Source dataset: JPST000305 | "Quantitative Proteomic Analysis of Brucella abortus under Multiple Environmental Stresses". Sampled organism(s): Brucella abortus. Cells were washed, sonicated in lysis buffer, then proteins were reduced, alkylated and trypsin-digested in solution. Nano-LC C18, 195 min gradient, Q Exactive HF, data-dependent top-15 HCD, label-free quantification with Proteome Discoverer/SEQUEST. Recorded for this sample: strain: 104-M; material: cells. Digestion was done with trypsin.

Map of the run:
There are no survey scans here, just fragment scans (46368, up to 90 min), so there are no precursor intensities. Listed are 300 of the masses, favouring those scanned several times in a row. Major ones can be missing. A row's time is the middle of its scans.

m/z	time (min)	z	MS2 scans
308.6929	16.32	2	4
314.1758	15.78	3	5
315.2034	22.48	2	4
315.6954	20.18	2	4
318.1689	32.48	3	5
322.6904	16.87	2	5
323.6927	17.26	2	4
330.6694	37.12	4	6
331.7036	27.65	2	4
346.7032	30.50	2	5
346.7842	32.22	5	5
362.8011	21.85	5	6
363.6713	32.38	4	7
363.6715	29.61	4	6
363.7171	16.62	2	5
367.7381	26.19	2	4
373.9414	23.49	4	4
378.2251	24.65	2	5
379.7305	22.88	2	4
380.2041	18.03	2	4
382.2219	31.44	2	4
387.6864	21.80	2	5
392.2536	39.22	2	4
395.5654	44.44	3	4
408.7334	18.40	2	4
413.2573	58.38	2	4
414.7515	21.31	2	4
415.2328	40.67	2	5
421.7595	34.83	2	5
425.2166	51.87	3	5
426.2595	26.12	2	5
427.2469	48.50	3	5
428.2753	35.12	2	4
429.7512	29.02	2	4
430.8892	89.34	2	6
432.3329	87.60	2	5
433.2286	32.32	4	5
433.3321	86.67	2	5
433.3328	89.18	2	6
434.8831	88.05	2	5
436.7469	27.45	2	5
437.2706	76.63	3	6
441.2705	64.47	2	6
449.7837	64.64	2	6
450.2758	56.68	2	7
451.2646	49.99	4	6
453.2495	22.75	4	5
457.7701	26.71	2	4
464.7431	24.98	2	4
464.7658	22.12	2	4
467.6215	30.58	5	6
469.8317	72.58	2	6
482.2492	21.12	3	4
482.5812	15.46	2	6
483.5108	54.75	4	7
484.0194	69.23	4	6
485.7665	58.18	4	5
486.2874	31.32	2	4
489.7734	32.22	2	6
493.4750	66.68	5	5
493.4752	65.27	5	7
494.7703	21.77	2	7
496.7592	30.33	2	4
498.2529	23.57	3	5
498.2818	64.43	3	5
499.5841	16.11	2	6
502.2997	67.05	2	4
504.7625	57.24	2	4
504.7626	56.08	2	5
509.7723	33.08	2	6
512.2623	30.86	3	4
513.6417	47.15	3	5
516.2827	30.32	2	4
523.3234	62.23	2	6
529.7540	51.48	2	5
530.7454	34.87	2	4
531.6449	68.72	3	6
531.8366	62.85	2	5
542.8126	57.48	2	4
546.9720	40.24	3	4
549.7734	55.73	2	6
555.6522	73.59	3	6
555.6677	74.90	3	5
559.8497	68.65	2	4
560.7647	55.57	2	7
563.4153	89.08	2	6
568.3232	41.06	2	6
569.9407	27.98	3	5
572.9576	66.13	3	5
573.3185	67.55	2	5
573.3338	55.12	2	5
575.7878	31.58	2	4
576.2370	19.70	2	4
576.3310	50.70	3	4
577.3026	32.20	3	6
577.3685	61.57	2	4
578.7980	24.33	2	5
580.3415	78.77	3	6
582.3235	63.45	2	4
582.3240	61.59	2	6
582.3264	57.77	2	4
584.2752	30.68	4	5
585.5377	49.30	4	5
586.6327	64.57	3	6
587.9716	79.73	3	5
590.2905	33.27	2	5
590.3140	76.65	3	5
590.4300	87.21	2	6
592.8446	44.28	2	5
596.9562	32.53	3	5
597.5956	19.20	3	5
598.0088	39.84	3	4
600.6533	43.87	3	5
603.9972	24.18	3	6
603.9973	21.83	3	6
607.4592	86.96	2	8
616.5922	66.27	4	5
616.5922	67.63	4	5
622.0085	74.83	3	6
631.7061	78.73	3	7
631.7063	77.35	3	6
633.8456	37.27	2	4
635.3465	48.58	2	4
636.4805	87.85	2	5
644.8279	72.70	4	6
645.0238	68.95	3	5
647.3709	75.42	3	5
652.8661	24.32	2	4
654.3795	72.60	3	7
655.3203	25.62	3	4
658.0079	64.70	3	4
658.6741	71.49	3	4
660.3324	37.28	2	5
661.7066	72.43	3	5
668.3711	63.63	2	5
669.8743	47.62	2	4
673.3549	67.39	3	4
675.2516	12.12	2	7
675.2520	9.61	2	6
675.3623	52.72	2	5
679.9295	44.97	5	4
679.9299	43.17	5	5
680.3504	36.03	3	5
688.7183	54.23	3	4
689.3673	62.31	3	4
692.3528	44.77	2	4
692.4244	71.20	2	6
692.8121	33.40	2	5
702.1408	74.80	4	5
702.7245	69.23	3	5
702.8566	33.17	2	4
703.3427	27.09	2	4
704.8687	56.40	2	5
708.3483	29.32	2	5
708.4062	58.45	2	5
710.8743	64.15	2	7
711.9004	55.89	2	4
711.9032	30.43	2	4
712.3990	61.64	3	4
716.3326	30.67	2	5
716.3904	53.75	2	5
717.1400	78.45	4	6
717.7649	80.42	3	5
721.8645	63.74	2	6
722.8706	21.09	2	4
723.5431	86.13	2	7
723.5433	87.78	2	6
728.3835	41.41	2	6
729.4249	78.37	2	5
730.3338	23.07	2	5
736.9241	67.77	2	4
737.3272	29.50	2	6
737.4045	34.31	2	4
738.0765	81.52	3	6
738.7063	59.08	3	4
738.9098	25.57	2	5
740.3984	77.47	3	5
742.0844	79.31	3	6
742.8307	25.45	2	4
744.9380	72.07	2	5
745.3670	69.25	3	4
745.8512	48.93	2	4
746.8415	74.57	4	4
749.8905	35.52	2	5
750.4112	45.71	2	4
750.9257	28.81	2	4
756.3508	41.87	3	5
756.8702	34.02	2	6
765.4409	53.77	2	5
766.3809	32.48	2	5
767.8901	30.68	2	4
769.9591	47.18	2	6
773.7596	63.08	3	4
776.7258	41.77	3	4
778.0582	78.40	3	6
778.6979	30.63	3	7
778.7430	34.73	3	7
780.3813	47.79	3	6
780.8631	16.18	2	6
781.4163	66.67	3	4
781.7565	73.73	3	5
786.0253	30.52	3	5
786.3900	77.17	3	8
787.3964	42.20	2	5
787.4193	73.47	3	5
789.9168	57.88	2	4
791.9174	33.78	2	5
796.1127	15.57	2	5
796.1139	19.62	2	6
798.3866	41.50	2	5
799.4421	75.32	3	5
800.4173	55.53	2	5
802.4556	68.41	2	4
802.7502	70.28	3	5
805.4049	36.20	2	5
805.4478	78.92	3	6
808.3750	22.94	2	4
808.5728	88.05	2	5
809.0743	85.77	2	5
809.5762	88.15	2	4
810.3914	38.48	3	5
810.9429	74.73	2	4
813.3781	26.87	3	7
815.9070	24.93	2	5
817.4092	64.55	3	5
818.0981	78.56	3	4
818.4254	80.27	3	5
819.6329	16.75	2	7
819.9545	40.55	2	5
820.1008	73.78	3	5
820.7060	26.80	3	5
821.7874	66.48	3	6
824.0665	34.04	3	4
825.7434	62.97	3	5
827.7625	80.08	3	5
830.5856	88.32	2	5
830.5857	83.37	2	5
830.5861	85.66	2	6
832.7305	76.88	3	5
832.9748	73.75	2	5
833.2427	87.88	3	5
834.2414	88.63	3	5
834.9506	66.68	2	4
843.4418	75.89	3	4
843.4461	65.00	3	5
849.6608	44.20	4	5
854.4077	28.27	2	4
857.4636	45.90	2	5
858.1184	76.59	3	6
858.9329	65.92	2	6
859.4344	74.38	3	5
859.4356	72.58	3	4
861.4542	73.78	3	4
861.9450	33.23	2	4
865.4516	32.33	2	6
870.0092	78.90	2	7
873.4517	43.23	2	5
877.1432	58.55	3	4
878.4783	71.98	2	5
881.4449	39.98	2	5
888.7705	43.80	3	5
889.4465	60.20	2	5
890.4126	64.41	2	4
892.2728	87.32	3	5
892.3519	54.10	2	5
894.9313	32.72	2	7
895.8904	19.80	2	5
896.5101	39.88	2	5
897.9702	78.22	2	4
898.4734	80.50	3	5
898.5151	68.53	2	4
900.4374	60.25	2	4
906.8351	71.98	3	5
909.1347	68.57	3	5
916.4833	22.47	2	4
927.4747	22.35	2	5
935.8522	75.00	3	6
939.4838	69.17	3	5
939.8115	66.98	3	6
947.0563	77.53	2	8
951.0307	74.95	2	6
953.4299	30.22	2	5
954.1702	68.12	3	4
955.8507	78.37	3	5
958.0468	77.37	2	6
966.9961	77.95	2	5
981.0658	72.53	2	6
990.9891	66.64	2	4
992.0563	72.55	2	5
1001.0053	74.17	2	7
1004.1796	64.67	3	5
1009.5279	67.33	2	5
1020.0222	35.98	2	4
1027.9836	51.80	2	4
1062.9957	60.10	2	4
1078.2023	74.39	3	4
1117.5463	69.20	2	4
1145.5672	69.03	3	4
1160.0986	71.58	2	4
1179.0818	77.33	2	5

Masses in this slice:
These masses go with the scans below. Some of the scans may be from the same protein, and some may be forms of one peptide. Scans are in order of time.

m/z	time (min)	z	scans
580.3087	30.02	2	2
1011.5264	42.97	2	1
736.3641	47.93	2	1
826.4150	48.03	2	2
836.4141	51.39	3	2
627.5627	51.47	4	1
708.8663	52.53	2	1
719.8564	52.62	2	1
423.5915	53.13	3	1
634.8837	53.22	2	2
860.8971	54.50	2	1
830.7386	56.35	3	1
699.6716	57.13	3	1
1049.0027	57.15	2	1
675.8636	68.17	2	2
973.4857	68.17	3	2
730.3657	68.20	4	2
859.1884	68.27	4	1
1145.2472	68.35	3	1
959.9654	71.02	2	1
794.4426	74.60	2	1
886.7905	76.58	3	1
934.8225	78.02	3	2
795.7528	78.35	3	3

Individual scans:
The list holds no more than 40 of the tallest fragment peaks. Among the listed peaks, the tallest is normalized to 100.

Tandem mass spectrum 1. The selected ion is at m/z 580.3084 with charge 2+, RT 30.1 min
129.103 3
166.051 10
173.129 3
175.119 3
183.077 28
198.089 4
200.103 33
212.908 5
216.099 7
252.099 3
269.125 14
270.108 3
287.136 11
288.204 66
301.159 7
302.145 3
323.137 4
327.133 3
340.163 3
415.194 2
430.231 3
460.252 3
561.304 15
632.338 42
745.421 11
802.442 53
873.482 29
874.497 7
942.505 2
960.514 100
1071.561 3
Assignments: [(175.12, "y1 +R"), (288.20, "y2 +L"), (460.25, "y4 +GD"), (561.30, "y5 +T"), (632.34, "y6 +A"), (745.42, "y7 +I"), (802.44, "y8 +G"), (873.48, "y9 +A"), (960.51, "y10 +S"), (200.10, "b2 +AQ"), (287.14, "b3 +S"), (415.19, "b5 +AG"), (942.51, "y10-18"), (183.08, "b2-17"), (269.13, "b3-18"), (270.11, "b3-17"), (340.16, "b4-18"), (198.09, "internal QS-18"), (216.10, "internal QS")]
Top hit: AQSAGIATGDLR [99%]
From: UDP-N-acetylmuramoylalanine--D-glutamate ligase (murD, Q57C76)

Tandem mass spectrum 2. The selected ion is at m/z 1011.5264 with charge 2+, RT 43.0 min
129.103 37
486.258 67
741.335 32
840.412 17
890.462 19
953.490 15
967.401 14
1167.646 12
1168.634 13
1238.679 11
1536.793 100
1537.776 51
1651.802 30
Assignments: [(741.34, "y7"), (840.41, "y8 +V"), (953.49, "y9 +L"), (1167.65, "y11 +TL"), (1238.68, "y12 +A"), (1536.79, "y15 +PSN"), (1651.80, "y16 +D"), (890.46, "y17(2+) +K"), (486.26, "b4"), (129.10, "y1-18")]
Top hit: IEKDPSNATLLVTESGGYK [90%]
From: DNA-binding response regulator (BruAb1_1981, Q57AP9)

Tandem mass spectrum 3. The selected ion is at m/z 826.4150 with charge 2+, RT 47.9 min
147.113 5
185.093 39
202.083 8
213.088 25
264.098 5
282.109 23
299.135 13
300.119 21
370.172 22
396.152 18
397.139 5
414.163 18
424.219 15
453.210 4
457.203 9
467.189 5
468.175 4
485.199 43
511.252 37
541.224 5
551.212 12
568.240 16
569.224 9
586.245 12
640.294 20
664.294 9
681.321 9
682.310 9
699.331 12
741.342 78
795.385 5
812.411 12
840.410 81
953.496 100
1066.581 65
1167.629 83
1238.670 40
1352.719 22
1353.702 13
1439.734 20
Against scan 2, this peptide measures about 370.22 Da lighter. Shared peaks include scan 2's y7, y8, y9, y11 and y12.
Assignments: [(147.11, "y1 +K"), (424.22, "y4 +GGY"), (511.25, "y5 +S"), (640.29, "y6 +E"), (741.34, "y7 +T"), (840.41, "y8 +V"), (953.50, "y9 +L"), (1066.58, "y10 +L"), (1167.63, "y11 +T"), (1238.67, "y12 +A"), (1352.72, "y13 +N"), (1439.73, "y14 +S"), (213.09, "b2 +DP"), (300.12, "b3 +S"), (414.16, "b4 +N"), (485.20, "b5 +A"), (586.25, "b6 +T"), (699.33, "b7 +L"), (812.41, "b8 +L"), (282.11, "b3-18"), (396.15, "b4-18"), (397.14, "b4-17"), (467.19, "b5-18"), (468.18, "b5-17"), (568.24, "b6-18"), (569.22, "b6-17"), (681.32, "b7-18"), (682.31, "b7-17"), (795.39, "b8-17"), (185.09, "a2"), (457.20, "a5"), (202.08, "internal SN"), (299.14, "internal PSN"), (370.17, "internal PSNA")]
Top hit: DPSNATLLVTESGGYK [99%]
From: DNA-binding response regulator (BruAb1_1981, Q57AP9)

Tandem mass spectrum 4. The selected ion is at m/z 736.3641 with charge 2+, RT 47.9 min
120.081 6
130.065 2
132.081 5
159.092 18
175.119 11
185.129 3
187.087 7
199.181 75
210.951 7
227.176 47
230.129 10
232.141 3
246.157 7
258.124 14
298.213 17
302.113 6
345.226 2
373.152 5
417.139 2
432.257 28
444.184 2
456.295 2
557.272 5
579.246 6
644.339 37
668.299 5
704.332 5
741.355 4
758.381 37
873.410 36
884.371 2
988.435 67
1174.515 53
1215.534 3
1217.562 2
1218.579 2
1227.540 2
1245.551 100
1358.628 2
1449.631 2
Assignments: [(175.12, "y1 +R"), (246.16, "y2 +A"), (345.23, "y3 +V"), (432.26, "y4 +S"), (644.34, "y6 +PD"), (758.38, "y7 +N"), (873.41, "y8 +D"), (988.44, "y9 +D"), (1174.52, "y10 +W"), (1245.55, "y11 +A"), (1358.63, "y12 +I"), (227.18, "b2 +II"), (298.21, "b3 +A"), (741.36, "y7-17"), (579.25, "y10-17(2+)"), (1227.54, "y11-18"), (199.18, "a2"), (185.13, "internal IA"), (230.13, "internal AW-28"), (258.12, "internal AW"), (302.11, "internal WD"), (373.15, "internal AWD"), (417.14, "internal WDD"), (159.09, "imm. W")]
Top hit: IIAWDDNPDSVAR [99%]
From: UDP-N-acetylmuramoylalanine--D-glutamate ligase (murD, Q57C76)

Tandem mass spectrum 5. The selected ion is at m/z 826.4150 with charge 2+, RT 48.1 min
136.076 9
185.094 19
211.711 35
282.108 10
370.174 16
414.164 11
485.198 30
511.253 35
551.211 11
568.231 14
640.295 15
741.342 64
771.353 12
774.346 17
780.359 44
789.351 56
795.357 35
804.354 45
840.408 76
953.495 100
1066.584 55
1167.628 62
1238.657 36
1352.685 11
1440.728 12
Same precursor as scan 3 and at about the same time. The peaks in common include that scan's y5, y6, y7, y8, y9, y10, y11 and y12.
Assignments: [(511.25, "y5"), (640.30, "y6 +E"), (741.34, "y7 +T"), (840.41, "y8 +V"), (953.50, "y9 +L"), (1066.58, "y10 +L"), (1167.63, "y11 +T"), (1238.66, "y12 +A"), (414.16, "b4"), (485.20, "b5 +A"), (282.11, "b3-18"), (568.23, "b6-18"), (185.09, "a2"), (370.17, "internal PSNA"), (136.08, "imm. Y")]
Top hit: DPSNATLLVTESGGYK [99%]
From: DNA-binding response regulator (BruAb1_1981, Q57AP9)

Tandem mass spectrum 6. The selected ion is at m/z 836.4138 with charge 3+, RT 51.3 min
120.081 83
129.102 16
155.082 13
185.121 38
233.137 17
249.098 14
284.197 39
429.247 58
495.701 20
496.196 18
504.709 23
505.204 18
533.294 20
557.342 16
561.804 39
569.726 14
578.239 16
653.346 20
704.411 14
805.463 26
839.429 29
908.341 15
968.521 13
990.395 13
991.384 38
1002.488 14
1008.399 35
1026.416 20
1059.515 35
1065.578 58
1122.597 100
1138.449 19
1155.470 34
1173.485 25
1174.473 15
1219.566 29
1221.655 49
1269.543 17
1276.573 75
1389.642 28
Assignments: [(429.25, "y4"), (557.34, "y5 +K"), (704.41, "y6 +F"), (805.46, "y7 +T"), (968.52, "y8 +Y"), (1065.58, "y9 +P"), (533.29, "y9(2+)"), (1122.60, "y10 +G"), (561.80, "y10(2+)"), (1026.42, "b9"), (1173.49, "b10 +F"), (129.10, "y1-18"), (249.10, "b2-17"), (908.34, "b8-17"), (1008.40, "b9-18"), (504.71, "b9-18(2+)"), (505.20, "b9-17(2+)"), (1155.47, "b10-18"), (578.24, "b10-18(2+)"), (1269.54, "b11-17"), (155.08, "internal GP"), (120.08, "imm. F")]
Top hit: QHEQSEDATFIVGPYTFKPGQK [90%]
From: DNA-binding response regulator (BruAb1_1981, Q57AP9)

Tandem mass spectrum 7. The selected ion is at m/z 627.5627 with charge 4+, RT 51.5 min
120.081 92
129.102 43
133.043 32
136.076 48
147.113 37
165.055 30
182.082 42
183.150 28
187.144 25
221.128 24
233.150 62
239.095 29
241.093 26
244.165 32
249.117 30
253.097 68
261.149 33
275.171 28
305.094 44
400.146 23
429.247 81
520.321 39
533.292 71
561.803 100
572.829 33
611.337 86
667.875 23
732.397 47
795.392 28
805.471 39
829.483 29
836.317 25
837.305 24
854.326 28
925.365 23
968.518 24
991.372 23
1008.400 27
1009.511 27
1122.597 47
The same neutral mass as scan 6, at another charge and at about the same time. Shared peaks include scan 6's y4, y8, y9(2+), y10 and y10(2+).
Assignments: [(147.11, "y1 +K"), (275.17, "y2 +Q"), (429.25, "y4 +PG"), (968.52, "y8"), (533.29, "y9(2+) +P"), (1122.60, "y10 +G"), (561.80, "y10(2+)"), (611.34, "y11(2+) +V"), (667.88, "y12(2+) +I"), (854.33, "b7"), (925.37, "b8 +A"), (129.10, "y1-18"), (836.32, "b7-18"), (837.31, "b7-17"), (1008.40, "b9-18"), (120.08, "imm. F"), (136.08, "imm. Y")]
Top hit: QHEQSEDATFIVGPYTFKPGQK [99%]
From: DNA-binding response regulator (BruAb1_1981, Q57AP9)

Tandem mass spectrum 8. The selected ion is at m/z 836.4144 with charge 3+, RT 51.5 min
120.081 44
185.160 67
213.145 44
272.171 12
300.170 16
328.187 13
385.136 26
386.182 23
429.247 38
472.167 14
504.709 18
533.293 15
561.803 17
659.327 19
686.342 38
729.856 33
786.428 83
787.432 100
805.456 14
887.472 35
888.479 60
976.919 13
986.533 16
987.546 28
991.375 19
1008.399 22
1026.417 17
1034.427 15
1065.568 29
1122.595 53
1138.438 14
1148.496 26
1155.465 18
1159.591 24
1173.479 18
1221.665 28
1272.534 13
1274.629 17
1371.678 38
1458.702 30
Same neutral mass as scan 7, at another charge and at about the same time. Shared peaks include scan 7's y4, y9(2+), y10 and y10(2+).
Assignments: [(429.25, "y4"), (805.46, "y7 +TFK"), (1065.57, "y9 +PY"), (533.29, "y9(2+)"), (1122.60, "y10 +G"), (561.80, "y10(2+)"), (1221.67, "y11 +V"), (1026.42, "b9"), (1173.48, "b10 +F"), (1008.40, "b9-18"), (504.71, "b9-18(2+)"), (1155.47, "b10-18"), (120.08, "imm. F")]
Top hit: QHEQSEDATFIVGPYTFKPGQK [90%]
From: DNA-binding response regulator (BruAb1_1981, Q57AP9)

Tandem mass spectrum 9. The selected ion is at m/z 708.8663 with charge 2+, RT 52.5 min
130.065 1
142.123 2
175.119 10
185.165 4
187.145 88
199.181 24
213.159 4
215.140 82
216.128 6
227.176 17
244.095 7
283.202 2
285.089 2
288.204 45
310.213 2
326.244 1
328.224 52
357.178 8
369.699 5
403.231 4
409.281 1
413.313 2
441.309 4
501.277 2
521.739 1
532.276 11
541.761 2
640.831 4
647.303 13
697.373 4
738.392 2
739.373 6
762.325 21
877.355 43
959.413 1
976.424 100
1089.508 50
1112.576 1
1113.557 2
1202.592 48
Assignments: [(175.12, "y1 +R"), (288.20, "y2 +L"), (403.23, "y3 +D"), (532.28, "y4 +E"), (647.30, "y5 +D"), (762.33, "y6 +D"), (877.36, "y7 +D"), (976.42, "y8 +V"), (1089.51, "y9 +I"), (1202.59, "y10 +L"), (215.14, "b2 +TI"), (328.22, "b3 +L"), (441.31, "b4 +I"), (310.21, "b3-18"), (187.15, "a2"), (413.31, "a4"), (185.17, "internal IV-28"), (199.18, "internal IL-28"), (213.16, "internal IV"), (227.18, "internal IL"), (326.24, "internal LIV")]
Top hit: TILIVDDDEDLR [99%]
From: DNA-binding response regulator (BruAb1_1981, Q57AP9)

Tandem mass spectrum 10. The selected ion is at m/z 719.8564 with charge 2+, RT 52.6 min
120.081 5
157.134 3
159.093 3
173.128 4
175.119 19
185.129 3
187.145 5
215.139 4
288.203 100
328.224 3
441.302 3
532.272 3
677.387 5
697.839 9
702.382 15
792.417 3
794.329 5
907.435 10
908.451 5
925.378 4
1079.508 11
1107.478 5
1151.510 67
Against scan 9, this peptide measures about 21.98 Da heavier. Recurring here: that scan's b2, b3, y1, y2 and y4.
Assignments: [(175.12, "y1 +R"), (288.20, "y2 +L"), (532.27, "y4 +ED"), (215.14, "b2 +TI"), (328.22, "b3 +L"), (677.39, "b6 +IVD[Cation:Na]"), (792.42, "b7 +D"), (907.44, "b8 +D"), (1151.51, "b10 +ED"), (187.15, "a2")]
Top hit: TILIVDDDEDLR with a sodium ion in place of a proton (+21.982 Da); the site is not settled [90%]
From: DNA-binding response regulator (BruAb1_1981, Q57AP9)

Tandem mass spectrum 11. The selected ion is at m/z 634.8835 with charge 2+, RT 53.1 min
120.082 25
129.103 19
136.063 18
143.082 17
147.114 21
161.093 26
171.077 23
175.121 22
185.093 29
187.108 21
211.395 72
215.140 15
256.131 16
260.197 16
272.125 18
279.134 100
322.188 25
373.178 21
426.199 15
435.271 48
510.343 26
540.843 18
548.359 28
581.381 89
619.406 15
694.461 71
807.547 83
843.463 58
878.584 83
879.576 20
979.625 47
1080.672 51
Assignments: [(147.11, "y1 +K"), (260.20, "y2 +I"), (510.34, "y4 +HI"), (581.38, "y5 +A"), (694.46, "y6 +I"), (807.55, "y7 +L"), (878.58, "y8 +A"), (979.63, "y9 +T"), (1080.67, "y10 +T"), (540.84, "y10(2+)"), (129.10, "y1-18"), (171.08, "b2-18"), (272.13, "b3-18"), (373.18, "b4-18"), (161.09, "a2"), (322.19, "internal IAH"), (435.27, "internal LIAH")]
Top hit: STTTALIAHIIK [99%]
From: UDP-N-acetylmuramoylalanine--D-glutamate ligase (murD, Q57C76)

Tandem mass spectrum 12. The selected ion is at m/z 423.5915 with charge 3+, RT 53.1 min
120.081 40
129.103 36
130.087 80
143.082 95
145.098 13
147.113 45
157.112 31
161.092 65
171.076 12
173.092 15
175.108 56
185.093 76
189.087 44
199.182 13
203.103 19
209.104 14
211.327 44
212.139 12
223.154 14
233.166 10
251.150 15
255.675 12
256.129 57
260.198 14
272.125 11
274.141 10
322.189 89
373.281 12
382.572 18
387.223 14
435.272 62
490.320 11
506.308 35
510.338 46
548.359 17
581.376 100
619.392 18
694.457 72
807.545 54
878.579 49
The same neutral mass as scan 11, at another charge and at about the same time. The peaks in common include scan 11's y1, y2, y4, y5, y6, y7 and y8.
Assignments: [(147.11, "y1 +K"), (260.20, "y2 +I"), (373.28, "y3 +I"), (510.34, "y4 +H"), (255.68, "y4(2+)"), (581.38, "y5 +A"), (694.46, "y6 +I"), (807.55, "y7 +L"), (878.58, "y8 +A"), (490.32, "y9(2+) +T"), (189.09, "b2 +ST"), (129.10, "y1-18"), (130.09, "y1-17"), (171.08, "b2-18"), (272.13, "b3-18"), (161.09, "a2"), (145.10, "internal TA-28"), (173.09, "internal TA"), (175.11, "internal TT-28"), (185.09, "internal TT-18"), (203.10, "internal TT"), (209.10, "internal AH"), (223.15, "internal HI-28"), (251.15, "internal HI"), (256.13, "internal TTA-18"), (274.14, "internal TTA"), (322.19, "internal IAH"), (387.22, "internal TTAL"), (435.27, "internal LIAH")]
Top hit: STTTALIAHIIK [99%]
From: UDP-N-acetylmuramoylalanine--D-glutamate ligase (murD, Q57C76)

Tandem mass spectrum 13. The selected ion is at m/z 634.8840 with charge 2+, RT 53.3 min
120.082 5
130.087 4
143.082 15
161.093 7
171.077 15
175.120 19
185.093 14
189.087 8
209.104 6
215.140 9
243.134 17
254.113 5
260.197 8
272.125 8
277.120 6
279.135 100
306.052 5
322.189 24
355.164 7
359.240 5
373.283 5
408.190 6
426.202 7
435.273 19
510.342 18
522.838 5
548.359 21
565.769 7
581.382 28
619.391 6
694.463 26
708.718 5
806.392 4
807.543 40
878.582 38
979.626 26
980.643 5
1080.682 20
The same neutral mass as scan 12, in a different charge state and at about the same time. Recurring here: scan 12's b2, y2, y3, y4, y5, y6, y7 and y8.
Assignments: [(260.20, "y2 +IK"), (373.28, "y3 +I"), (510.34, "y4 +H"), (581.38, "y5 +A"), (694.46, "y6 +I"), (807.54, "y7 +L"), (878.58, "y8 +A"), (979.63, "y9 +T"), (1080.68, "y10 +T"), (189.09, "b2 +ST"), (130.09, "y1-17"), (171.08, "b2-18"), (272.13, "b3-18"), (161.09, "a2"), (209.10, "internal AH"), (322.19, "internal IAH"), (435.27, "internal LIAH")]
Top hit: STTTALIAHIIK [99%]
From: UDP-N-acetylmuramoylalanine--D-glutamate ligase (murD, Q57C76)

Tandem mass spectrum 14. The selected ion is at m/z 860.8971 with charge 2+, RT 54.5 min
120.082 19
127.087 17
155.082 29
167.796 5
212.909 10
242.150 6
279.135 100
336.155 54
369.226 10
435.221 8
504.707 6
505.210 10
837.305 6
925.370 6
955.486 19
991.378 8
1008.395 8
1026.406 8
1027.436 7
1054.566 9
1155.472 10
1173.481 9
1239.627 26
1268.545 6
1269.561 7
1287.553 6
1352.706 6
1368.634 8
Against scan 6, the neutral mass is about 786.44 Da lighter. Shared peaks include scan 6's b9 and b10. Shifted by that mass: that scan's y9 to 279.14 (y2 here), y10 to 336.16 (y3 here).
Assignments: [(279.14, "y2 +PY"), (336.16, "y3 +G"), (435.22, "y4 +V"), (925.37, "b8"), (1026.41, "b9 +T"), (1173.48, "b10 +F"), (505.21, "b4-18"), (837.31, "b7-17"), (1008.40, "b9-18"), (504.71, "b9-18(2+)"), (1155.47, "b10-18"), (1268.55, "b11-18"), (1269.56, "b11-17"), (127.09, "internal GP-28"), (155.08, "internal GP"), (120.08, "imm. F")]
Top hit: QHEQSEDATFIVGPY [90%]
From: DNA-binding response regulator (BruAb1_1981, Q57AP9)

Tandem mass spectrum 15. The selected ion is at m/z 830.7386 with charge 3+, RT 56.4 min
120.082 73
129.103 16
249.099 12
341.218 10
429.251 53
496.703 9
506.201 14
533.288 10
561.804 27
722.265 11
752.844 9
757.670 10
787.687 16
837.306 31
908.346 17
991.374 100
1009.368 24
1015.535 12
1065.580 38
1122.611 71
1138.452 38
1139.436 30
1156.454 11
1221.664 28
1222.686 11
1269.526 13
Against scan 6, this peptide measures about 17.03 Da lighter. The peaks in common include that scan's y4, y9, y9(2+), y10 and y10(2+). Moved by the same mass: that scan's b9 to 1009.37, b10 to 1156.45.
Assignments: [(429.25, "y4"), (1065.58, "y9"), (533.29, "y9(2+)"), (1122.61, "y10 +G"), (561.80, "y10(2+)"), (1221.66, "y11 +V"), (249.10, "b2 +[Gln->pyro-Glu]-QH"), (506.20, "b4 +EQ"), (722.27, "b6 +SE"), (837.31, "b7 +D"), (908.35, "b8 +A"), (1009.37, "b9 +T"), (1156.45, "b10 +F"), (1269.53, "b11 +I"), (129.10, "y1-18"), (991.37, "b9-18"), (1138.45, "b10-18"), (1139.44, "b10-17"), (752.84, "b14-18(2+)"), (120.08, "imm. F")]
Top hit: [Gln->pyro-Glu]-QHEQSEDATFIVGPYTFKPGQK [99%]
From: DNA-binding response regulator (BruAb1_1981, Q57AP9)

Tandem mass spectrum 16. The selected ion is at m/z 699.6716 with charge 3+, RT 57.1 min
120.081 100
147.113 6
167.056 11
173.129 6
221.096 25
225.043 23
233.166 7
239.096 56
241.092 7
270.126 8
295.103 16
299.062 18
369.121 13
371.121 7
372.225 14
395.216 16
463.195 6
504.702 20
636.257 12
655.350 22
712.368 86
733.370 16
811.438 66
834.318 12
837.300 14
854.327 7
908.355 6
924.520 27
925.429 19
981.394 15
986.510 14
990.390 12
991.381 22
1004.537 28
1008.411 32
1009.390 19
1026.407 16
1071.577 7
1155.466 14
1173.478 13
Compared with scan 14, the neutral mass is about 376.21 Da heavier. Shared peaks include that scan's b9 and b10. Shifted by that mass: scan 14's y2 to 655.35 (y5 here), y3 to 712.37 (y6 here), y4 to 811.44 (y7 here).
Assignments: [(147.11, "y1 +K"), (655.35, "y5"), (712.37, "y6 +G"), (811.44, "y7 +V"), (924.52, "y8 +I"), (1071.58, "y9 +F"), (854.33, "b7"), (463.20, "b8(2+) +A"), (1026.41, "b9 +T"), (1173.48, "b10 +F"), (837.30, "b7-17"), (908.36, "b8-17"), (1008.41, "b9-18"), (1009.39, "b9-17"), (504.70, "b9-18(2+)"), (1155.47, "b10-18"), (120.08, "imm. F")]
Top hit: QHEQSEDATFIVGPYTFK [90%]
From: DNA-binding response regulator (BruAb1_1981, Q57AP9)

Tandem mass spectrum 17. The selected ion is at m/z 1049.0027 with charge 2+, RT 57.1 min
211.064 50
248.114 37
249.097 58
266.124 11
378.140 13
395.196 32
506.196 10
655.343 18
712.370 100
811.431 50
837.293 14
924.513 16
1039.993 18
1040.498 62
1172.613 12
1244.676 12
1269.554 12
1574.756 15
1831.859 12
The same neutral mass as scan 16, in a different charge state and at about the same time. Recurring here: that scan's y5, y6, y7 and y8.
Assignments: [(655.34, "y5"), (712.37, "y6 +G"), (811.43, "y7 +V"), (924.51, "y8 +I"), (1172.61, "y10 +TF"), (1574.76, "y14"), (1831.86, "y16 +EQ"), (266.12, "b2 +QH"), (248.11, "b2-18"), (249.10, "b2-17"), (378.14, "b3-17"), (506.20, "b4-17"), (837.29, "b7-17"), (1269.55, "b11-17"), (1039.99, "precursor-18(2+)"), (1040.50, "precursor-17(2+)")]
Top hit: QHEQSEDATFIVGPYTFK [90%]
From: DNA-binding response regulator (BruAb1_1981, Q57AP9)

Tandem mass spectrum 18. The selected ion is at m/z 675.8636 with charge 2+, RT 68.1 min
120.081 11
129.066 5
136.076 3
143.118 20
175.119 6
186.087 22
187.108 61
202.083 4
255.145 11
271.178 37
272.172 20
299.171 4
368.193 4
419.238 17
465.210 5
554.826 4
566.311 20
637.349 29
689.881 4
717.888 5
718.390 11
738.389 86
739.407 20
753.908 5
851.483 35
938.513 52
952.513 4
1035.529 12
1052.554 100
Assignments: [(175.12, "y1 +R"), (272.17, "y2 +P"), (419.24, "y3 +F"), (566.31, "y4 +F"), (637.35, "y5 +A"), (738.39, "y6 +T"), (851.48, "y7 +L"), (938.51, "y8 +S"), (1052.55, "y9 +N"), (129.07, "b2 +AG"), (186.09, "b3 +G"), (299.17, "b4 +I"), (255.15, "y2-17"), (1035.53, "y9-17"), (271.18, "a4"), (202.08, "internal NS"), (120.08, "imm. F")]
Top hit: AGGINSLTAFFPR [99%]
From: UDP-N-acetylmuramoylalanine--D-glutamate ligase (murD, Q57C76)

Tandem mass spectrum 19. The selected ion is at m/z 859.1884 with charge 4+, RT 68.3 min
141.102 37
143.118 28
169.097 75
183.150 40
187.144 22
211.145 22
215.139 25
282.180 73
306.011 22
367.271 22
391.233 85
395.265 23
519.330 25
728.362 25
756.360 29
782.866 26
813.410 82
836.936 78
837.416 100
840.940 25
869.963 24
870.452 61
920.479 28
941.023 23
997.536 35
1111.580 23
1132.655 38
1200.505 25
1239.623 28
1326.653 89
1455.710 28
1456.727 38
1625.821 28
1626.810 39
Assignments: [(391.23, "y3 +PFK"), (519.33, "y4 +K"), (997.54, "y8"), (1111.58, "y9 +N"), (1239.62, "y11 +GA"), (1326.65, "y12 +S"), (1455.71, "y13 +E"), (728.36, "y13(2+)"), (1625.82, "y15 +GL"), (813.41, "y15(2+)"), (869.96, "y16(2+) +L"), (169.10, "b2 +AP"), (282.18, "b3 +I"), (395.27, "b4 +I"), (782.87, "b15-18(2+)"), (141.10, "a2"), (367.27, "a4"), (183.15, "internal PI-28"), (187.14, "internal LT-28"), (211.15, "internal PI"), (215.14, "internal LT")]
Top hit: APIIMLTGHDTESDTILGLESGANDYVTKPFK [90%]
From: DNA-binding response regulator (BruAb1_1981, Q57AP9)

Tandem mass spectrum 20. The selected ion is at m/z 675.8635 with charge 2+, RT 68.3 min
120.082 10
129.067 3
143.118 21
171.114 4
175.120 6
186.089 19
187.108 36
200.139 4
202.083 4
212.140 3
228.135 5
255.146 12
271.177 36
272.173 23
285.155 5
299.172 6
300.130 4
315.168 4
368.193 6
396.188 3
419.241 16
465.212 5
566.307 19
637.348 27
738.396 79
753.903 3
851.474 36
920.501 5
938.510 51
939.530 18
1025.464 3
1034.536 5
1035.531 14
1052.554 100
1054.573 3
Same precursor as scan 18 and at about the same time. Recurring here: that scan's y2, y3, y4, y5, y6, y7, y8 and y9.
Assignments: [(175.12, "y1 +R"), (272.17, "y2 +P"), (419.24, "y3 +F"), (566.31, "y4 +F"), (637.35, "y5 +A"), (738.40, "y6 +T"), (851.47, "y7 +L"), (938.51, "y8 +S"), (1052.55, "y9 +N"), (129.07, "b2 +AG"), (186.09, "b3 +G"), (299.17, "b4 +I"), (255.15, "y2-17"), (920.50, "y8-18"), (1034.54, "y9-18"), (1035.53, "y9-17"), (396.19, "b5-17"), (271.18, "a4"), (143.12, "internal GI-28"), (171.11, "internal GI"), (200.14, "internal IN-28"), (202.08, "internal NS"), (228.14, "internal IN"), (285.16, "internal GIN"), (315.17, "internal INS"), (120.08, "imm. F")]
Top hit: AGGINSLTAFFPR [99%]
From: UDP-N-acetylmuramoylalanine--D-glutamate ligase (murD, Q57C76)

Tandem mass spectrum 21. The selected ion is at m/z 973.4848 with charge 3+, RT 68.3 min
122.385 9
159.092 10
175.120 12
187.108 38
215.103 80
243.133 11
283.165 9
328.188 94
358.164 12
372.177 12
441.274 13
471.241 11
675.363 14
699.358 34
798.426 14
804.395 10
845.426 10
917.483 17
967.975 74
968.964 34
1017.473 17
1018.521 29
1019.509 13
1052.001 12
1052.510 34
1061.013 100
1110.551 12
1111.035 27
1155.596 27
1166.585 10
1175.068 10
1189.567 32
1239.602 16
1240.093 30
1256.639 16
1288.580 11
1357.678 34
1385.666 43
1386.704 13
Assignments: [(175.12, "y1 +R"), (675.36, "y5"), (804.40, "y6 +E"), (917.48, "y7 +L"), (1018.52, "y8 +T"), (1155.60, "y9 +H"), (1256.64, "y10 +T"), (1357.68, "y11 +T"), (967.98, "y17(2+)"), (1061.01, "y18(2+) +W"), (1110.55, "y19(2+) +V"), (1175.07, "y20(2+) +E"), (1239.60, "y21(2+) +E"), (215.10, "b2 +DV"), (328.19, "b3 +L"), (441.27, "b4 +L"), (699.36, "b6 +EE"), (798.43, "b7 +V"), (1052.00, "y18-18(2+)"), (1052.51, "y18-17(2+)"), (187.11, "a2"), (243.13, "internal LE"), (358.16, "internal EEV"), (372.18, "internal LEE"), (159.09, "imm. W"), (1240.09, "y21(2+) 13C")]
Top hit: DVLLEEVWGYNSGVTTHTLETHVYR [99%]
From: DNA-binding response regulator (BruAb1_1981, Q57AP9)

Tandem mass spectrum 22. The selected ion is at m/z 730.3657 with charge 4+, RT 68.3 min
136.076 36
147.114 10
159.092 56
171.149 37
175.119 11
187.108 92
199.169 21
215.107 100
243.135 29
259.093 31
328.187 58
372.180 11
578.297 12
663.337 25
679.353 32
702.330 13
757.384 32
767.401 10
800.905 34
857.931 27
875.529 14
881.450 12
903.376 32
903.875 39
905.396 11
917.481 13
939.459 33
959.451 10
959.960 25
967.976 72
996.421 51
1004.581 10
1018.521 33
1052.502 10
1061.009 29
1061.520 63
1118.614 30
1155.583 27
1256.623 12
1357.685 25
The same neutral mass as scan 21, at another charge and at about the same time. Shared peaks include that scan's y1, y7, y8, y9, y10, y11, y17(2+) and y18(2+).
Assignments: [(175.12, "y1 +R"), (917.48, "y7"), (1018.52, "y8 +T"), (1155.58, "y9 +H"), (578.30, "y9(2+)"), (1256.62, "y10 +T"), (1357.69, "y11 +T"), (679.35, "y11(2+)"), (757.38, "y13(2+) +GV"), (800.91, "y14(2+) +S"), (857.93, "y15(2+) +N"), (939.46, "y16(2+) +Y"), (967.98, "y17(2+) +G"), (1061.01, "y18(2+) +W"), (215.11, "b2 +DV"), (328.19, "b3 +L"), (959.45, "y17-17(2+)"), (1052.50, "y18-17(2+)"), (187.11, "a2"), (243.14, "internal LE"), (259.09, "internal EE"), (136.08, "imm. Y"), (159.09, "imm. W")]
Top hit: DVLLEEVWGYNSGVTTHTLETHVYR [99%]
From: DNA-binding response regulator (BruAb1_1981, Q57AP9)

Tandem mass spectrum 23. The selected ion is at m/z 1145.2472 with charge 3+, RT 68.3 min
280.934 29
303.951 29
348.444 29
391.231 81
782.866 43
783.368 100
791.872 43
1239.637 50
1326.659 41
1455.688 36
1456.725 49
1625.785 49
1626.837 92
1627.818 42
The same neutral mass as scan 19, in a different charge state and at about the same time. Recurring here: scan 19's y3, y11, y12 and y13.
Assignments: [(391.23, "y3 +PFK"), (1239.64, "y11"), (1326.66, "y12 +S"), (1455.69, "y13 +E"), (1625.79, "y15 +GL"), (791.87, "b15(2+)"), (782.87, "b15-18(2+)")]
Top hit: APIIMLTGHDTESDTILGLESGANDYVTKPFK [60%]
From: DNA-binding response regulator (BruAb1_1981, Q57AP9), if the peptide is right

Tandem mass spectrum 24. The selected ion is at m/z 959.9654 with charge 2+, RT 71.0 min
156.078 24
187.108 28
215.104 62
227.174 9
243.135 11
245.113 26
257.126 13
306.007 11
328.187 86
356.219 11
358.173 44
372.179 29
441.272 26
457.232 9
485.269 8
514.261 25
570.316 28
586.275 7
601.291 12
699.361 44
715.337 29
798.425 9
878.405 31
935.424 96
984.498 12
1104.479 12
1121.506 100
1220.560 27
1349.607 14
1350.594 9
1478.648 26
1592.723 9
Relative to scan 21, the neutral mass is about 999.52 Da lighter. Recurring here: scan 21's b2, b3, b4, b6 and b7. Moved by the same mass: that scan's y9 to 156.08 (y1 here), y10 to 257.13 (y2 here).
Assignments: [(156.08, "y1 +H"), (257.13, "y2 +T"), (358.17, "y3 +T"), (457.23, "y4 +V"), (514.26, "y5 +G"), (601.29, "y6 +S"), (715.34, "y7 +N"), (878.41, "y8 +Y"), (935.42, "y9 +G"), (1121.51, "y10 +W"), (1220.56, "y11 +V"), (1349.61, "y12 +E"), (1478.65, "y13 +E"), (215.10, "b2 +DV"), (328.19, "b3 +L"), (441.27, "b4 +L"), (570.32, "b5 +E"), (699.36, "b6 +E"), (798.43, "b7 +V"), (984.50, "b8 +W"), (1104.48, "y10-17"), (187.11, "a2"), (227.17, "internal LL"), (243.14, "internal LE"), (356.22, "internal LLE"), (372.18, "internal LEE")]
Top hit: DVLLEEVWGYNSGVTTH [99%]
From: DNA-binding response regulator (BruAb1_1981, Q57AP9)

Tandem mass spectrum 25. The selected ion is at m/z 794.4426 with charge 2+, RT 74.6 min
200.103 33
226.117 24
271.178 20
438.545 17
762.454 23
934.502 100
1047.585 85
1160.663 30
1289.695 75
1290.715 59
Assignments: [(762.45, "y6"), (934.50, "y8 +GD"), (1047.59, "y9 +I"), (1160.66, "y10 +I"), (1289.70, "y11 +E"), (200.10, "b3 +AAG")]
Top hit: AAGVEIIGDVELFVR [90%]
From: UDP-N-acetylmuramoylalanine--D-glutamate ligase (murD, Q57C76)

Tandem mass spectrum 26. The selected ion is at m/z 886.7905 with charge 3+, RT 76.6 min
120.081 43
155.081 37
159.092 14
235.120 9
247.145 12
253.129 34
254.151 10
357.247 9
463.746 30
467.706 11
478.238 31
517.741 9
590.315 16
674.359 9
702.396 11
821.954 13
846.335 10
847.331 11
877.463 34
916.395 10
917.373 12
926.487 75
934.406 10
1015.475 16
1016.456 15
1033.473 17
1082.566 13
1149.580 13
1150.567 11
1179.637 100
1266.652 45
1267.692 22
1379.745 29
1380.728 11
Assignments: [(253.13, "y2 +PH"), (478.24, "y4 +PQ"), (926.49, "y8"), (463.75, "y8(2+)"), (1082.57, "y10 +GV"), (1179.64, "y11 +P"), (590.32, "y11(2+)"), (1266.65, "y12 +S"), (1379.75, "y13 +L"), (934.41, "b8"), (1033.47, "b9 +V"), (235.12, "y2-18"), (846.34, "b7-17"), (916.40, "b8-18"), (917.37, "b8-17"), (1015.48, "b9-18"), (1016.46, "b9-17"), (155.08, "internal PG"), (247.15, "internal VF"), (254.15, "internal PGV"), (674.36, "internal PLTHPQ"), (120.08, "imm. F"), (159.09, "imm. W")]
Top hit: QADWSQFAVFVLSPGVPLTHPQPH [90%]
From: UDP-N-acetylmuramoylalanine--D-glutamate ligase (murD, Q57C76)

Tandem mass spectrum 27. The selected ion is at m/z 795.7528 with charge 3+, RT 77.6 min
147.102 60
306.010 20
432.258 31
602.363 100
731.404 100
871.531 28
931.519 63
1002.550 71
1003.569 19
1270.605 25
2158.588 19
Assignments: [(432.26, "y4"), (602.36, "y6 +GI"), (731.40, "y7 +E"), (931.52, "y9 +SL"), (1002.55, "y10 +A"), (1270.61, "b11")]
Top hit: LLWAQDGEIDEIASLEGIGSLR [90%]
From: UDP-N-acetylmuramoylalanine--D-glutamate ligase (murD, Q57C76)

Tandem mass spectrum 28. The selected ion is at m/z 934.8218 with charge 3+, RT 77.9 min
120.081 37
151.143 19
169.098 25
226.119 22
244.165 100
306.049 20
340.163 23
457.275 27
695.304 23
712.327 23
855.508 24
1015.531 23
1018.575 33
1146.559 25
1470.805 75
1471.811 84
Assignments: [(244.17, "y2 +PK"), (457.28, "y5 +GGV"), (855.51, "y8 +WIV"), (1018.58, "y9 +Y"), (1470.81, "y13"), (340.16, "b4-18"), (712.33, "b8-18"), (169.10, "internal AP"), (226.12, "internal PQ"), (120.08, "imm. F"), (1471.81, "y13 13C")]
Top hit: ATNAEATAPALSSFPQNIYWIVGGVPK [60%]
From: UDP-N-acetylmuramoylalanine--D-glutamate ligase (murD, Q57C76), if the peptide is right

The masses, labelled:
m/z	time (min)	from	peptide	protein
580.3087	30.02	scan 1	AQSAGIATGDLR	murD
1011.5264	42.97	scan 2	IEKDPSNATLLVTESGGYK	DNA-binding response regulator (Q57AP9)
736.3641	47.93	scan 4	IIAWDDNPDSVAR	murD
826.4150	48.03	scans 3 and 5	DPSNATLLVTESGGYK	DNA-binding response regulator (Q57AP9)
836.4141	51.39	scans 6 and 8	QHEQSEDATFIVGPYTFKPGQK	DNA-binding response regulator (Q57AP9)
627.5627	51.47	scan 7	QHEQSEDATFIVGPYTFKPGQK	DNA-binding response regulator (Q57AP9)
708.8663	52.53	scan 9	TILIVDDDEDLR	DNA-binding response regulator (Q57AP9)
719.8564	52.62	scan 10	TILIVDDDEDLR, carrying a sodium ion in place of a proton (+21.982 Da) at an undetermined site	DNA-binding response regulator (Q57AP9)
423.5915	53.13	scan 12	STTTALIAHIIK	murD
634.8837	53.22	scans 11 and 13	STTTALIAHIIK	murD
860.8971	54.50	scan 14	QHEQSEDATFIVGPY	DNA-binding response regulator (Q57AP9)
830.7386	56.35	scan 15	[Gln->pyro-Glu]-QHEQSEDATFIVGPYTFKPGQK	DNA-binding response regulator (Q57AP9)
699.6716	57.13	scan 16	QHEQSEDATFIVGPYTFK	DNA-binding response regulator (Q57AP9)
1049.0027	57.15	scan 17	QHEQSEDATFIVGPYTFK	DNA-binding response regulator (Q57AP9)
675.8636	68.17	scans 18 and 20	AGGINSLTAFFPR	murD
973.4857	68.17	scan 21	DVLLEEVWGYNSGVTTHTLETHVYR	DNA-binding response regulator (Q57AP9)
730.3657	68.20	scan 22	DVLLEEVWGYNSGVTTHTLETHVYR	DNA-binding response regulator (Q57AP9)
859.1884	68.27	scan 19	APIIMLTGHDTESDTILGLESGANDYVTKPFK	DNA-binding response regulator (Q57AP9)
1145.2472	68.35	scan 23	APIIMLTGHDTESDTILGLESGANDYVTKPFK (uncertain)	DNA-binding response regulator (Q57AP9), if the peptide is right
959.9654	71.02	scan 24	DVLLEEVWGYNSGVTTH	DNA-binding response regulator (Q57AP9)
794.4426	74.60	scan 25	AAGVEIIGDVELFVR	murD
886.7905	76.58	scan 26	QADWSQFAVFVLSPGVPLTHPQPH	murD
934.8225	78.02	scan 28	ATNAEATAPALSSFPQNIYWIVGGVPK (uncertain)	murD, if the peptide is right
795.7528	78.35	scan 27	LLWAQDGEIDEIASLEGIGSLR	murD

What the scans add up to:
- Scans 1, 4, 11, 12, 13, 18, 20, 25, 26 and 27: 7 peptides of UDP-N-acetylmuramoylalanine--D-glutamate ligase (murD, Q57C76). These scans cover residues 35-83, 91-105, 126-137, 261-282 and 365-377 of its 467 residues. Scan 28 may belong here too.
- Scans 2, 3, 5, 6, 7, 8, 9, 10, 14, 15, 16, 17, 19, 21, 22 and 24: 9 peptides of DNA-binding response regulator (BruAb1_1981, Q57AP9). These scans cover residues 5-16, 77-108, 122-143, 177-201 and 206-224 of its 227 residues. Scan 23 may belong here too.